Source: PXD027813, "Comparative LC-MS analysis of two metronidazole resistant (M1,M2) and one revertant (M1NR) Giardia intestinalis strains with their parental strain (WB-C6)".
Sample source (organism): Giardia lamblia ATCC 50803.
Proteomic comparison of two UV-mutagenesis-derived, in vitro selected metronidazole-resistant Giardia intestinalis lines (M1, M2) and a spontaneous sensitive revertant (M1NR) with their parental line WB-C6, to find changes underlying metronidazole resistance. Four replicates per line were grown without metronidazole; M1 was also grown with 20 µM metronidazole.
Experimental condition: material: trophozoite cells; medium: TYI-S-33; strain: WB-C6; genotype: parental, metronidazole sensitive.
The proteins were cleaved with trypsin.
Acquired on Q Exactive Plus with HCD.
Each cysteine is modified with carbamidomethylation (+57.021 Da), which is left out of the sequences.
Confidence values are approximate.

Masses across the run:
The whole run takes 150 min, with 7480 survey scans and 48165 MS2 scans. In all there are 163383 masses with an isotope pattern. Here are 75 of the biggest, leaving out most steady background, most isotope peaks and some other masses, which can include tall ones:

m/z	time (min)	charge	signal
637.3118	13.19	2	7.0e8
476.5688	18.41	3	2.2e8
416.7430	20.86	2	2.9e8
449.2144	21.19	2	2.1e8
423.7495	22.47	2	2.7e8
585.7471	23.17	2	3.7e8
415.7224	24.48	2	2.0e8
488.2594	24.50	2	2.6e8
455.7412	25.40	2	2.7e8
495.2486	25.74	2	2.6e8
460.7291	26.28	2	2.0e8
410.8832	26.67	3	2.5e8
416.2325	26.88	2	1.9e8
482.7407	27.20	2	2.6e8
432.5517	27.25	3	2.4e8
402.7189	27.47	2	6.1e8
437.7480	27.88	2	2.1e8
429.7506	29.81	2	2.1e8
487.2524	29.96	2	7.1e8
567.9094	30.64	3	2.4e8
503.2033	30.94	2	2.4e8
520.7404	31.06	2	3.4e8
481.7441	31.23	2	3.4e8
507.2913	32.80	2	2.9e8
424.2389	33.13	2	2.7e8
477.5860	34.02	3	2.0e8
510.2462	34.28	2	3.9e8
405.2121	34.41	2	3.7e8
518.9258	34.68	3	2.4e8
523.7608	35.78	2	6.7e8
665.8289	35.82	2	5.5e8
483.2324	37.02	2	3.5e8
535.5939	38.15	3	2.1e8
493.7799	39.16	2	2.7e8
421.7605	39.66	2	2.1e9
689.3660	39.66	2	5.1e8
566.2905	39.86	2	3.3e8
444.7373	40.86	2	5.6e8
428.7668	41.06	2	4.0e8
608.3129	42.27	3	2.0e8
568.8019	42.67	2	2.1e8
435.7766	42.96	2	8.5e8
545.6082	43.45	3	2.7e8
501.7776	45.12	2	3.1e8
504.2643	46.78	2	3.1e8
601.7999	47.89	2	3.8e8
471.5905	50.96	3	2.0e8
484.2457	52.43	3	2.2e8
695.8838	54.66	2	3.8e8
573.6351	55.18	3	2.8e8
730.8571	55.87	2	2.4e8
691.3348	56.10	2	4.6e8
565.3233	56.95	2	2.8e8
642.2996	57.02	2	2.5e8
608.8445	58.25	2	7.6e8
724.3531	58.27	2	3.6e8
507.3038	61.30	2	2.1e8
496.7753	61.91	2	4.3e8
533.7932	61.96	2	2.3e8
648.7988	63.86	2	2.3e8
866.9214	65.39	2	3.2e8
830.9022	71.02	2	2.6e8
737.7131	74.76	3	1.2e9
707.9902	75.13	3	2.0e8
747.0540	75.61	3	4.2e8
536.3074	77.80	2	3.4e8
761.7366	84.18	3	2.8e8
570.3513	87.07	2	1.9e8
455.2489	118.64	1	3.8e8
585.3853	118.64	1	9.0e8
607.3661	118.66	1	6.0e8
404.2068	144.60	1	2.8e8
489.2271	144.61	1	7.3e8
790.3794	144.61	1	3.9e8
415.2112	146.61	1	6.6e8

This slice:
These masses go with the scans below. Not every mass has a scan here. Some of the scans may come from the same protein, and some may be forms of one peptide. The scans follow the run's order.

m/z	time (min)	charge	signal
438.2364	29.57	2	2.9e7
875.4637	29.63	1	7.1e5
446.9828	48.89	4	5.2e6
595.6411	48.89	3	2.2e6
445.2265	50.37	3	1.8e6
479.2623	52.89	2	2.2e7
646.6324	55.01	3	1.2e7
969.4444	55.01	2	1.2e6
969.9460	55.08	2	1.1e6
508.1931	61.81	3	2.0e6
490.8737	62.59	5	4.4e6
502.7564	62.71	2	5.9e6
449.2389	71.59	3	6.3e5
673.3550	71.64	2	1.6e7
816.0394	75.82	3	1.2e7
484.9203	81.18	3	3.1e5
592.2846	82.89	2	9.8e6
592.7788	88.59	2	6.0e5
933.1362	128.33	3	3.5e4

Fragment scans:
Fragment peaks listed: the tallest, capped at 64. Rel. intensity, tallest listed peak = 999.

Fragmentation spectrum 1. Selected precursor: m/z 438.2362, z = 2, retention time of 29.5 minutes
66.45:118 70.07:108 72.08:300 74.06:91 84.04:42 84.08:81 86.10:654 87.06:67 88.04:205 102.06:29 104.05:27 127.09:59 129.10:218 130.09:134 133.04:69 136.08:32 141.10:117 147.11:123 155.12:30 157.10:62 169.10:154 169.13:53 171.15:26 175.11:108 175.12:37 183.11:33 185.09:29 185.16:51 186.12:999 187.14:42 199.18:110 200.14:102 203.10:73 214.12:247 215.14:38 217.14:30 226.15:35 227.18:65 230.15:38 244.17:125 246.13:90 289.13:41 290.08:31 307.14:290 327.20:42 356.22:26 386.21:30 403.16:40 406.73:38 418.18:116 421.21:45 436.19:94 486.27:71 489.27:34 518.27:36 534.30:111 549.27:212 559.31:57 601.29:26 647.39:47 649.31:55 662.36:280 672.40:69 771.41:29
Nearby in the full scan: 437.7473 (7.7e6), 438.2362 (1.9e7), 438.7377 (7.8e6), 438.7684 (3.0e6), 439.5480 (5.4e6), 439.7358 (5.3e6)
First choice: NVILECK 99%
Marked peaks: {"y1": 147.11, "y2": 307.14, "y3": 436.19, "y4": 549.27, "y5": 662.36, "b2": 214.12, "b3": 327.20, "y1-H2O": 129.10, "y1-NH3": 130.09, "y2-H2O": 289.13, "y3-H2O": 418.18, "a1": 87.06, "a2": 186.12, "IL-CO internal": 199.18, "IL internal": 227.18, "EC internal": 290.08, "ILE internal": 356.22, "LEC internal": 403.16, "imm(V)": 72.08, "imm(E-H2O)": 84.04, "imm(K-NH3)": 84.08, "imm(L/I)": 86.10, "imm(E)": 102.06, "imm(C(cam))": 133.04}

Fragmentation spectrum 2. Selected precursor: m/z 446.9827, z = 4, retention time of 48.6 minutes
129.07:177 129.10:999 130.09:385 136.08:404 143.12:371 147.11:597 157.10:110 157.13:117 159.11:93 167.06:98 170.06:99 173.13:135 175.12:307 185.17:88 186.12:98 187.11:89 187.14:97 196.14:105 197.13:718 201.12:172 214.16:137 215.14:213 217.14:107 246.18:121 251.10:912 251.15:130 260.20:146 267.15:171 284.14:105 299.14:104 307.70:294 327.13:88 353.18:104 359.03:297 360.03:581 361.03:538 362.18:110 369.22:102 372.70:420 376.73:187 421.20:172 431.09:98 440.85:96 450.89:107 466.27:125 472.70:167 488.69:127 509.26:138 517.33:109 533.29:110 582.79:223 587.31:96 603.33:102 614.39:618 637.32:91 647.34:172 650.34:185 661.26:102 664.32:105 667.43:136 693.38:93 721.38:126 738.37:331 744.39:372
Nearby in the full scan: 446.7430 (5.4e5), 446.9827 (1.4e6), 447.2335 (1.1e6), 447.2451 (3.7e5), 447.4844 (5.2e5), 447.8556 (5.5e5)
First choice: QIEIHPWHPNDATVK 90%
Marked peaks: {"y1": 147.11, "y2": 246.18, "y5": 533.29, "y5²⁺": 267.15, "y6": 647.34, "y7": 744.39, "y7²⁺": 372.70, "y10²⁺": 582.79, "y1-H2O": 129.10, "y1-NH3": 130.09, "y4-NH3²⁺": 201.12, "b3-H2O": 353.18, "b4-H2O": 466.27, "b5-H2O": 603.33, "a2": 214.16, "PND internal": 327.13, "HPW internal": 421.20}

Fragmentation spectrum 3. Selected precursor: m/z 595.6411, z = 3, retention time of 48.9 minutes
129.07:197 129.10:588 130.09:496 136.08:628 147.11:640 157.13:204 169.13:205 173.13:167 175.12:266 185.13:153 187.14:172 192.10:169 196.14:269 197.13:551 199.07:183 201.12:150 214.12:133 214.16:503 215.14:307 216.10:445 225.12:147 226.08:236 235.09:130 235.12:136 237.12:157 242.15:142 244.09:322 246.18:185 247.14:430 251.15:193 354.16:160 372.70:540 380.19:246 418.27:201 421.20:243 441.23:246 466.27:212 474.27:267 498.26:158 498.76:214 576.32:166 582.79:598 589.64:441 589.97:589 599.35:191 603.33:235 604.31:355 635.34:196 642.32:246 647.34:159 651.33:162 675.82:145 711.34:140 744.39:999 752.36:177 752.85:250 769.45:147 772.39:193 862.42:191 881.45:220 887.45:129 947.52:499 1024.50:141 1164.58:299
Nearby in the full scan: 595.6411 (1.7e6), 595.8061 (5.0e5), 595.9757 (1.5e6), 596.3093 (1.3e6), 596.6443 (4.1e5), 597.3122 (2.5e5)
The same neutral mass as scan 2, at another charge and at about the same time. Shared peaks include that scan's y1, y2, y6, y7, y7²⁺ and y10²⁺.
First choice: QIEIHPWHPNDATVK 99%
Marked peaks: {"y1": 147.11, "y2": 246.18, "y4": 418.27, "y6": 647.34, "y7": 744.39, "y7²⁺": 372.70, "y8": 881.45, "y8²⁺": 441.23, "y10": 1164.58, "y10²⁺": 582.79, "y11²⁺": 651.33, "y13²⁺": 772.39, "b2": 242.15, "y1-H2O": 129.10, "y1-NH3": 130.09, "y4-NH3²⁺": 201.12, "y11-H2O²⁺": 642.32, "b2-NH3": 225.12, "b3-NH3": 354.16, "b4-H2O": 466.27, "b5-H2O": 603.33, "b5-NH3": 604.31, "b8-NH3": 1024.50, "b11-NH3²⁺": 675.82, "b12-NH3²⁺": 711.34, "a2": 214.16, "precursor-H2O³⁺": 589.64, "precursor-NH3³⁺": 589.97, "HP internal": 235.12, "IH internal": 251.15, "EIH internal": 380.19, "HPW internal": 421.20}

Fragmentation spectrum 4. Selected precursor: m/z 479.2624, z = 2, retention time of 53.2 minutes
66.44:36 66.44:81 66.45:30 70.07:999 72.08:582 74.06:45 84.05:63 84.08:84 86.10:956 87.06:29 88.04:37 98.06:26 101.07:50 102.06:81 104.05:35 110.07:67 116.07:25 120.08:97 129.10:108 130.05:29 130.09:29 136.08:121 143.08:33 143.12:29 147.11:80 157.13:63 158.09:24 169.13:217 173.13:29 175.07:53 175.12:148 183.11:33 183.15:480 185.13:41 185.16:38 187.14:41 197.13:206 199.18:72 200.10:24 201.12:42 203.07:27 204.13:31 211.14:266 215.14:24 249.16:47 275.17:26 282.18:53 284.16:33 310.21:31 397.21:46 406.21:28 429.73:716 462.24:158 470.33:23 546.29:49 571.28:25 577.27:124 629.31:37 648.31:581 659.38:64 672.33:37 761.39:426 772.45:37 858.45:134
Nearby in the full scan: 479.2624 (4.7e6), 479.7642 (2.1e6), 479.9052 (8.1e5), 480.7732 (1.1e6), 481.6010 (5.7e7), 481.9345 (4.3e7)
First choice: VPLADTWR 99%
Marked peaks: {"y1": 175.12, "y3": 462.24, "y4": 577.27, "y5": 648.31, "y6": 761.39, "y7": 858.45, "y7²⁺": 429.73, "b2": 197.13, "b3": 310.21, "y1-NH3": 158.09, "a2": 169.13, "LA-CO internal": 157.13, "PL-CO internal": 183.15, "LA internal": 185.13, "PL internal": 211.14, "PLA internal": 282.18, "PLAD internal": 397.21, "imm(P)": 70.07, "imm(V)": 72.08, "imm(T)": 74.06, "imm(L/I)": 86.10, "imm(D)": 88.04}

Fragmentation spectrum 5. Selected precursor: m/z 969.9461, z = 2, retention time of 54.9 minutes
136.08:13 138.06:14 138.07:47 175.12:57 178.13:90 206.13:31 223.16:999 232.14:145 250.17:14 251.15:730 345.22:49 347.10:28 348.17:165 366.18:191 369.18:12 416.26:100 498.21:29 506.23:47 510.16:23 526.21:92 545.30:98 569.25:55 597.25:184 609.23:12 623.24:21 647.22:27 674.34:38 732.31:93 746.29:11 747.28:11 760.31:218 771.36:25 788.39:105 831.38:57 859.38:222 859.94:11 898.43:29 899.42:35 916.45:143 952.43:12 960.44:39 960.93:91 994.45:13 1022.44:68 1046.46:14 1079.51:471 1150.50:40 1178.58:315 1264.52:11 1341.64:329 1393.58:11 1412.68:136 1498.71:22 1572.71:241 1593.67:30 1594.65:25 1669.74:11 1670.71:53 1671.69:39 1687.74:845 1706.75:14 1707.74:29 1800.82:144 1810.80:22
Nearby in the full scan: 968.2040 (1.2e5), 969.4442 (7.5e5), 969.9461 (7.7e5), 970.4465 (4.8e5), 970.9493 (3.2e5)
First choice: HIDCAYVYQNEEAIGR with an M+1 precursor 99%
Marked peaks: {"y1": 175.12, "y2": 232.14, "y3": 345.22, "y4": 416.26, "y5": 545.30, "y6": 674.34, "y7": 788.39, "y8": 916.45, "y9": 1079.51, "y10": 1178.58, "y11": 1341.64, "y12": 1412.68, "y13": 1572.71, "y14": 1687.74, "y15": 1800.82, "b2": 251.15, "b3": 366.18, "b4": 526.21, "b5": 597.25, "b6": 760.31, "b7": 859.38, "b8": 1022.44, "b9": 1150.50, "b11": 1393.58, "b13": 1593.67, "b14": 1706.75, "y7-NH3": 771.36, "y8-NH3": 899.42, "y14-H2O": 1669.74, "y14-NH3": 1670.71, "b3-H2O": 348.17, "a2": 223.16, "a4": 498.21, "a5": 569.25, "a6": 732.31, "a7": 831.38, "a8": 994.45, "precursor-H2O²⁺": 960.44, "precursor-NH3²⁺": 960.93, "DCA internal": 347.10, "DCAY internal": 510.16, "imm(Y)": 136.08, "b14 13C": 1707.74}

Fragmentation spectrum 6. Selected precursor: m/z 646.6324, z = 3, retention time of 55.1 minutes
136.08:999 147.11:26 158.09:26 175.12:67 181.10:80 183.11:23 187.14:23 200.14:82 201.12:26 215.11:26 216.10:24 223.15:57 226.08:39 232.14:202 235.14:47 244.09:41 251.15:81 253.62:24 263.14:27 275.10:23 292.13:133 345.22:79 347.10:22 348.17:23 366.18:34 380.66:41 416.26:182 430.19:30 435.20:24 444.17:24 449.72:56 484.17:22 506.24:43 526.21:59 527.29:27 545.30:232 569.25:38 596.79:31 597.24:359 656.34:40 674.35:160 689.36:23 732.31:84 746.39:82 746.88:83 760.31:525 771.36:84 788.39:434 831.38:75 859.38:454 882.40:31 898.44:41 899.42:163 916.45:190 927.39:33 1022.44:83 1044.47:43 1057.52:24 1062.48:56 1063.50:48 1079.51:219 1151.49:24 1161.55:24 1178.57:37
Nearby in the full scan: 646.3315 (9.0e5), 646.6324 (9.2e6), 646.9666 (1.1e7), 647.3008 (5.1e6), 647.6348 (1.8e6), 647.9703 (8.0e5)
First choice: HIDCAYVYQNEEAIGR 99%
Marked peaks: {"y1": 175.12, "y2": 232.14, "y3": 345.22, "y4": 416.26, "y5": 545.30, "y6": 674.35, "y7": 788.39, "y8": 916.45, "y9": 1079.51, "y10": 1178.57, "b2": 251.15, "b3": 366.18, "b4": 526.21, "b5": 597.24, "b6": 760.31, "b6²⁺": 380.66, "b7": 859.38, "b7²⁺": 430.19, "b8": 1022.44, "y1-NH3": 158.09, "y2-NH3": 215.11, "y5-H2O": 527.29, "y6-H2O": 656.34, "y7-NH3": 771.36, "y8-H2O": 898.44, "y8-NH3": 899.42, "y8-H2O²⁺": 449.72, "y9-NH3": 1062.48, "y10-NH3": 1161.55, "b3-H2O": 348.17, "a2": 223.15, "a5": 569.25, "a6": 732.31, "a7": 831.38, "NE-CO internal": 216.10, "NE-H2O internal": 226.08, "YV-CO internal": 235.14, "NE internal": 244.09, "YV internal": 263.14, "YQ internal": 292.13, "DCA internal": 347.10, "NEEA internal": 444.17, "imm(Y)": 136.08}

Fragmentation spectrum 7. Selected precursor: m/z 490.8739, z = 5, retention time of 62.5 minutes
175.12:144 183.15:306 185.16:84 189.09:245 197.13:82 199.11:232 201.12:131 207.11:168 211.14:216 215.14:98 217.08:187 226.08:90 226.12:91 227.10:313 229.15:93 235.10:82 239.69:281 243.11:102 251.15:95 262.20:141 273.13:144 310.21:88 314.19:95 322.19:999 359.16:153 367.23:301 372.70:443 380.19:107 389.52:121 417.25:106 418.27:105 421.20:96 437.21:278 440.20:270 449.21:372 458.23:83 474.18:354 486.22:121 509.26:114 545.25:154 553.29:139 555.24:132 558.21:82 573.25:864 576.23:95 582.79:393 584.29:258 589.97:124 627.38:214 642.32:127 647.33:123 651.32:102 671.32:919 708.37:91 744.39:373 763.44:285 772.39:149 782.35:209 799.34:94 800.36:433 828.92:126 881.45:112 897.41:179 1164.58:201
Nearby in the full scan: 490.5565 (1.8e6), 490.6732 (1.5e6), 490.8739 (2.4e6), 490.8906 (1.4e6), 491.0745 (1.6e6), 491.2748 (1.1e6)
First choice: IKPLVNQIEIHPWHPNDATVK with an M+1 precursor 90%
Marked peaks: {"y4": 418.27, "y6": 647.33, "y7": 744.39, "y7²⁺": 372.70, "y8": 881.45, "y10": 1164.58, "y10²⁺": 582.79, "y11²⁺": 651.32, "y13²⁺": 772.39, "y14²⁺": 828.92, "y2-NH3": 229.15, "y4-NH3²⁺": 201.12, "y11-H2O²⁺": 642.32}

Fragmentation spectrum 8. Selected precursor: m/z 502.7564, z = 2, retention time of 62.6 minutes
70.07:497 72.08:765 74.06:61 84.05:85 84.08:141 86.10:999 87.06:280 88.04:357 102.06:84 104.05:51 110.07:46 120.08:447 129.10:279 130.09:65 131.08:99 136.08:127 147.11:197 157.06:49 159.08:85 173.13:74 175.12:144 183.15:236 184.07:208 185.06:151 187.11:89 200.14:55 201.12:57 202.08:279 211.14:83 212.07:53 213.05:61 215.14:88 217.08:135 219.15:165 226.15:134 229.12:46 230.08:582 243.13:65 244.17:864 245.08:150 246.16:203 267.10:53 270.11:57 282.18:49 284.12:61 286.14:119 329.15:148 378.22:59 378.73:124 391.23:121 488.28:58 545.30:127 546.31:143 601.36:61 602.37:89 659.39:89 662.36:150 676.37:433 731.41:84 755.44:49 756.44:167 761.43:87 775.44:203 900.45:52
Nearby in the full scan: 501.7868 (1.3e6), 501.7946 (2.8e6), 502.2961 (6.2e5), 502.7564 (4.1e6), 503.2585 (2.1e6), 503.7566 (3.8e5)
First choice: NDVGDLFPK 99%
Marked peaks: {"y1": 147.11, "y2": 244.17, "y3": 391.23, "y6": 676.37, "y7": 775.44, "b2": 230.08, "b3": 329.15, "y1-H2O": 129.10, "y1-NH3": 130.09, "y2-H2O": 226.15, "b2-H2O": 212.07, "b2-NH3": 213.05, "a1": 87.06, "a2": 202.08, "DL-CO internal": 201.12, "DL internal": 229.12, "GDL internal": 286.14, "imm(P)": 70.07, "imm(V)": 72.08, "imm(K-NH3)": 84.08, "imm(L/I)": 86.10, "imm(D)": 88.04, "imm(F)": 120.08}

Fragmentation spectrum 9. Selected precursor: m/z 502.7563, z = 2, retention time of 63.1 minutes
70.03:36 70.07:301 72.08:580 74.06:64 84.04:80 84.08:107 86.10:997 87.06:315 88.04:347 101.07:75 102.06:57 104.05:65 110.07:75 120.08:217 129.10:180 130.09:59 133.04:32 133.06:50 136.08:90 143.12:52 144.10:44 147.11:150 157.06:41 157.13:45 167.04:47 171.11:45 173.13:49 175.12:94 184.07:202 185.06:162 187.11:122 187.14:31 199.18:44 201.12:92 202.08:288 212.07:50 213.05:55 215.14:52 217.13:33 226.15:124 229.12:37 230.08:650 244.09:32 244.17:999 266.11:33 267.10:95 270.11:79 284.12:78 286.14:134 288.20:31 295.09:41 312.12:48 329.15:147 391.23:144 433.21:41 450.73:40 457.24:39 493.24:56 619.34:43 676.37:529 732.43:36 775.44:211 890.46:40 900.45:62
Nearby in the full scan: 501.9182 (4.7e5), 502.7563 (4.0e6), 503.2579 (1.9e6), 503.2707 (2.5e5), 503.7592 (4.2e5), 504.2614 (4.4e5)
Same precursor as scan 8. Recurring here: scan 8's b2, b3, y1, y2, y3, y6 and y7.
First choice: NDVGDLFPK 99%
Marked peaks: {"y1": 147.11, "y2": 244.17, "y3": 391.23, "y5": 619.34, "y6": 676.37, "y7": 775.44, "y8": 890.46, "b2": 230.08, "b3": 329.15, "y1-H2O": 129.10, "y1-NH3": 130.09, "y2-H2O": 226.15, "b2-H2O": 212.07, "b2-NH3": 213.05, "b3-NH3": 312.12, "a1": 87.06, "a2": 202.08, "DL-CO internal": 201.12, "DL internal": 229.12, "GDL internal": 286.14, "GDLF internal": 433.21, "imm(P)": 70.07, "imm(V)": 72.08, "imm(K-NH3)": 84.08, "imm(L/I)": 86.10, "imm(D)": 88.04, "imm(F)": 120.08}

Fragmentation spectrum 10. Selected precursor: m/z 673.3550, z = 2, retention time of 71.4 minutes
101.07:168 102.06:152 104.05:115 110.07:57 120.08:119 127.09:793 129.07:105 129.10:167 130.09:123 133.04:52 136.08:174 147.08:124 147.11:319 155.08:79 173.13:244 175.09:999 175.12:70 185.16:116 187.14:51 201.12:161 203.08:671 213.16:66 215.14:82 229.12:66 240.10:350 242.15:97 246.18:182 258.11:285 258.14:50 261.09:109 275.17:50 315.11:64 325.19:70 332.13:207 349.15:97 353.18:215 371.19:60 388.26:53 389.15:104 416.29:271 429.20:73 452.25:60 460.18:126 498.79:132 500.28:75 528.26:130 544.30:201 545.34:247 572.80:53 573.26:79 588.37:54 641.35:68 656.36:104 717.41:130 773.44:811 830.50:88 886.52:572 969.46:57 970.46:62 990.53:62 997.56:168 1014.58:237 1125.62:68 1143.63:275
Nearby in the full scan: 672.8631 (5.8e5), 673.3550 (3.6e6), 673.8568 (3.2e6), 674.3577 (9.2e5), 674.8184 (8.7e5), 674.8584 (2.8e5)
First choice: AMEQLVEEGLVK 99%
Marked peaks: {"y1": 147.11, "y2": 246.18, "y4": 416.29, "y7": 773.44, "y8": 886.52, "y9": 1014.58, "y10": 1143.63, "b2": 203.08, "b3": 332.13, "b4": 460.18, "b5": 573.26, "y1-H2O": 129.10, "y1-NH3": 130.09, "y6-H2O": 656.36, "y9-NH3": 997.56, "y9-H2O²⁺": 498.79, "y10-H2O": 1125.62, "a2": 175.09, "LV-CO internal": 185.16, "LV internal": 213.16, "VE internal": 229.12, "EQ-H2O internal": 240.10, "QL internal": 242.15, "EQ internal": 258.11, "ME internal": 261.09, "EQL-H2O internal": 353.18, "EQL internal": 371.19, "MEQ internal": 389.15, "EEGL internal": 429.20, "imm(Q)": 101.07, "imm(E)": 102.06, "imm(M)": 104.05}
Further peaks fit a co-eluting peptide: VTGPCIESILQK [z=2] - b2 201.12, b3 258.14, y2 275.17, y3 388.26, y5 588.37, y6 717.41, y7 830.50, y8 990.53

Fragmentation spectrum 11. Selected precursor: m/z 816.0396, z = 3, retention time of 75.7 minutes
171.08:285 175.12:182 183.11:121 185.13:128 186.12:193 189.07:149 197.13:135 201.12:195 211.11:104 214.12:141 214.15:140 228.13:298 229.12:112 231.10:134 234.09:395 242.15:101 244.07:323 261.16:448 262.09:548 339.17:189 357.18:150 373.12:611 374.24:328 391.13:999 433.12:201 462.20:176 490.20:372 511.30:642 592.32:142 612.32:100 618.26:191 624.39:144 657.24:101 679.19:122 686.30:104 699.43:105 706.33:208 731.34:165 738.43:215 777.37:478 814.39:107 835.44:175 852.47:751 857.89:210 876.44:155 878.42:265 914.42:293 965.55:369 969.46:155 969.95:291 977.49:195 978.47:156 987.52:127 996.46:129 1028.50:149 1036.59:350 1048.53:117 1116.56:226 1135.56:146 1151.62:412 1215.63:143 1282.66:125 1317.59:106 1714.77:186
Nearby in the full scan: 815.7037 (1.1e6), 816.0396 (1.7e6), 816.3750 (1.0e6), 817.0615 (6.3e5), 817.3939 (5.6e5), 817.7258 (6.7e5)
First choice: CTEVQLSDDDMDAINNIHLNK with an M+1 precursor 99%
Marked peaks: {"y2": 261.16, "y3": 374.24, "y4": 511.30, "y5": 624.39, "y6": 738.43, "y7": 852.47, "y8": 965.55, "y9": 1036.59, "y10": 1151.62, "y11": 1282.66, "y15": 1714.77, "y15²⁺": 857.89, "y16²⁺": 914.42, "b2": 262.09, "b3": 391.13, "b4": 490.20, "b5": 618.26, "b6": 731.34, "y7-NH3": 835.44, "y17-H2O²⁺": 969.46, "y17-NH3²⁺": 969.95, "b2-H2O": 244.07, "b3-H2O": 373.12, "a2": 234.09, "a4": 462.20, "LS-H2O internal": 183.11, "AI internal": 185.13, "LS internal": 201.12, "EV-H2O internal": 211.11, "QL-CO internal": 214.15, "VQ internal": 228.13, "EV internal": 229.12, "TE internal": 231.10, "QL internal": 242.15, "EVQ-H2O internal": 339.17, "EVQ internal": 357.18, "SDDD internal": 433.12}

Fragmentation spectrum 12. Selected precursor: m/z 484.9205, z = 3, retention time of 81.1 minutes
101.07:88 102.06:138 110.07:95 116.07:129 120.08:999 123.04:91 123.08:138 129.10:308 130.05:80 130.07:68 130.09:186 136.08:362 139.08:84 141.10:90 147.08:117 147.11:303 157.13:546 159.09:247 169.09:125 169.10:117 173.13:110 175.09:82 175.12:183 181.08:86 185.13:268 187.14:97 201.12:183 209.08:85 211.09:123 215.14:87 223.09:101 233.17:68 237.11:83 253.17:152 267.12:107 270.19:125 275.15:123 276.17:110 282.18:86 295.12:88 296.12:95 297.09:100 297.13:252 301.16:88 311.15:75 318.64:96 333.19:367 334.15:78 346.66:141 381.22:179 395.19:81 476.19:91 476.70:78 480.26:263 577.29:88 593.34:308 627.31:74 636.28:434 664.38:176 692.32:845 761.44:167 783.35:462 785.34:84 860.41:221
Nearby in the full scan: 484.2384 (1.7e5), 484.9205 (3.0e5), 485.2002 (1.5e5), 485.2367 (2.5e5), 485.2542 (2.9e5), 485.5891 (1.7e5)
First choice: IRFCDPAIFWK 99%
Marked peaks: {"y1": 147.11, "y2": 333.19, "y3": 480.26, "y4": 593.34, "y5": 664.38, "y6": 761.44, "y6²⁺": 381.22, "b2": 270.19, "b4": 577.29, "b5": 692.32, "b5²⁺": 346.66, "b6²⁺": 395.19, "b7": 860.41, "y1-H2O": 129.10, "y1-NH3": 130.09, "b2-NH3": 253.17, "PA-CO internal": 141.10, "AI-CO internal": 157.13, "PA internal": 169.10, "AI internal": 185.13, "PAI internal": 282.18, "FW internal": 334.15, "imm(F)": 120.08, "imm(W)": 159.09}

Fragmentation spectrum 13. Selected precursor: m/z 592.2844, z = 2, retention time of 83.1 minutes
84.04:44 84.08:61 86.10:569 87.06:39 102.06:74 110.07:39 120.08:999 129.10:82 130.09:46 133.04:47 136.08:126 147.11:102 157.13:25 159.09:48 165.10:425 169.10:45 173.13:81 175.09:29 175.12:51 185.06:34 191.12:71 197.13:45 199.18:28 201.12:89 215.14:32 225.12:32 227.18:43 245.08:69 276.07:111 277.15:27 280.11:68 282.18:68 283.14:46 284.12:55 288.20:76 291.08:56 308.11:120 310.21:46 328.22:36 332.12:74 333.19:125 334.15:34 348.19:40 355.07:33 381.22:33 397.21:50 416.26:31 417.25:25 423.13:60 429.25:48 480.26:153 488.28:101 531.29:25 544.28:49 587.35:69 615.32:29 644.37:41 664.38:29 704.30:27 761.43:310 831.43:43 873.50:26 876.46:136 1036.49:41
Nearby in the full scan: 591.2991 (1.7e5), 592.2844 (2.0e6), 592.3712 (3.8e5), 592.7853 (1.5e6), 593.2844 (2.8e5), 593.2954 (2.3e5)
Relative to scan 12, this peptide measures about 269.19 Da lighter. Shared peaks include that scan's y1, y2, y3, y5, y6 and y6²⁺. Moved by the same mass: scan 12's b4 to 308.11 (b2 here), b5 to 423.13 (b3 here).
First choice: FCDPAIFWK 99%
Marked peaks: {"y1": 147.11, "y2": 333.19, "y3": 480.26, "y5": 664.38, "y6": 761.43, "y6²⁺": 381.22, "y7": 876.46, "y8": 1036.49, "b2": 308.11, "b3": 423.13, "b6": 704.30, "y1-H2O": 129.10, "y1-NH3": 130.09, "a2": 280.11, "PA internal": 169.10, "CD internal": 276.07, "PAI internal": 282.18, "DPA internal": 284.12, "FW internal": 334.15, "DPAI internal": 397.21, "PAIF internal": 429.25, "PAIFW internal": 615.32, "imm(K-NH3)": 84.08, "imm(L/I)": 86.10, "imm(F)": 120.08, "imm(C(cam))": 133.04, "imm(W)": 159.09}

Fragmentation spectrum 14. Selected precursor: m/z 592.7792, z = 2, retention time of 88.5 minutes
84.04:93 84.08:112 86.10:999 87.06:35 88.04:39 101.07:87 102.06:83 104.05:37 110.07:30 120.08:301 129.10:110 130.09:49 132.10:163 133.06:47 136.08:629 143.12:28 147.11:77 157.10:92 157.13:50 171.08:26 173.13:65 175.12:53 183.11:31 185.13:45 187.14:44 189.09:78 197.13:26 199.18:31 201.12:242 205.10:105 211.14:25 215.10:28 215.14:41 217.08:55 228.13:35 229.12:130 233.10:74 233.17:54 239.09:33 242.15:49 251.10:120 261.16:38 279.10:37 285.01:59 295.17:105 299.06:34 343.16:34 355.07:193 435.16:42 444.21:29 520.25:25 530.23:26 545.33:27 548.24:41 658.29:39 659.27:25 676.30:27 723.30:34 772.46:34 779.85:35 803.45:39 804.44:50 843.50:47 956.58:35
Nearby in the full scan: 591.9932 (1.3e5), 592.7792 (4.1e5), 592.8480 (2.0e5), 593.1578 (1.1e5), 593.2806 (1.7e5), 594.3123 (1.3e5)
First choice: TMSDLQVDYL 90%
Marked peaks: {"y1": 132.10, "y2": 295.17, "b2": 233.10, "b4": 435.16, "b5": 548.24, "b6": 676.30, "b5-H2O": 530.23, "b6-H2O": 658.29, "b6-NH3": 659.27, "a2": 205.10, "a5": 520.25, "DL-CO internal": 201.12, "VD internal": 215.10, "QV internal": 228.13, "DL internal": 229.12, "LQ internal": 242.15, "DY-CO internal": 251.10, "DY internal": 279.10, "QVD internal": 343.16, "SDLQ internal": 444.21, "imm(Q-NH3)": 84.04, "imm(L/I)": 86.10, "imm(D)": 88.04, "imm(Q)": 101.07, "imm(M)": 104.05, "imm(Y)": 136.08}

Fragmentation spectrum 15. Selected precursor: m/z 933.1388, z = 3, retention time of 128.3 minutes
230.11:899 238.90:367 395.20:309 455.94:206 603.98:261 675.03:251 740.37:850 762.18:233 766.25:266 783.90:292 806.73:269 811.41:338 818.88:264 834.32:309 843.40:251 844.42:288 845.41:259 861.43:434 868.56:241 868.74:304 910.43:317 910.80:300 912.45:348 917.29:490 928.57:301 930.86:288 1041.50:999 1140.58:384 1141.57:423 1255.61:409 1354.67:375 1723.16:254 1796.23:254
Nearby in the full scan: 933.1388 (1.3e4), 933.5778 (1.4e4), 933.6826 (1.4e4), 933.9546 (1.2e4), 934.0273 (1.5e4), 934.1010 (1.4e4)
First choice: LGFGTWQAPPEAVQTAVETALMTGYR with an M+3 precursor 90%
Marked peaks: {"y3": 395.20, "y6": 740.37, "y7": 811.41, "y8": 912.45, "y9": 1041.50, "y10": 1140.58, "b8": 861.43, "b12": 1255.61, "b13": 1354.67, "y17-NH3²⁺": 910.43, "b8-H2O": 843.40, "QT internal": 230.11}

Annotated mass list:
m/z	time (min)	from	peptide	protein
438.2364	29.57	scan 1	NVILECK	Aldose reductase (A8BGX6)
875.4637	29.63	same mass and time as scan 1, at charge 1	NVILECK	Aldose reductase (A8BGX6)
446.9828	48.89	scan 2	QIEIHPWHPNDATVK	Aldose reductase (A8BGX6)
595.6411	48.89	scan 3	QIEIHPWHPNDATVK	Aldose reductase (A8BGX6)
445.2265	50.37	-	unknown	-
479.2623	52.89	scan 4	VPLADTWR	Aldose reductase (A8BGX6)
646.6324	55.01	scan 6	HIDCAYVYQNEEAIGR	Aldose reductase (A8BGX6)
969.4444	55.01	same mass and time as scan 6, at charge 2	HIDCAYVYQNEEAIGR	Aldose reductase (A8BGX6)
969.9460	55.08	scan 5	HIDCAYVYQNEEAIGR with an M+1 precursor	Aldose reductase (A8BGX6)
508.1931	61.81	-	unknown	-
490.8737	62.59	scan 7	IKPLVNQIEIHPWHPNDATVK with an M+1 precursor	Aldose reductase (A8BGX6)
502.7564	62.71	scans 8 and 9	NDVGDLFPK	Aldose reductase (A8BGX6)
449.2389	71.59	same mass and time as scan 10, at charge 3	AMEQLVEEGLVK	Aldose reductase (A8BGX6)
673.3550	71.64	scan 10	AMEQLVEEGLVK	Aldose reductase (A8BGX6)
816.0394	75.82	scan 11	CTEVQLSDDDMDAINNIHLNK with an M+1 precursor	Aldose reductase (A8BGX6)
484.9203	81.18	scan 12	IRFCDPAIFWK	Aldose reductase (A8BGX6)
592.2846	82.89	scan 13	FCDPAIFWK	Aldose reductase (A8BGX6)
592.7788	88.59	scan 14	TMSDLQVDYL	Aldose reductase (A8BGX6)
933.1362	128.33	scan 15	LGFGTWQAPPEAVQTAVETALMTGYR with an M+3 precursor	Aldose reductase (A8BGX6)

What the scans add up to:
- Scans 1, 2, 3, 4, 5, 6, 7, 8, 9, 10, 11, 12, 13, 14 and 15: 12 peptides of Aldose reductase (GL50803_007260, A8BGX6). These scans cover residues 7-48, 89-98, 112-120, 131-150, 171-191, 222-228, 276-296 and 298-308 of its 313 residues.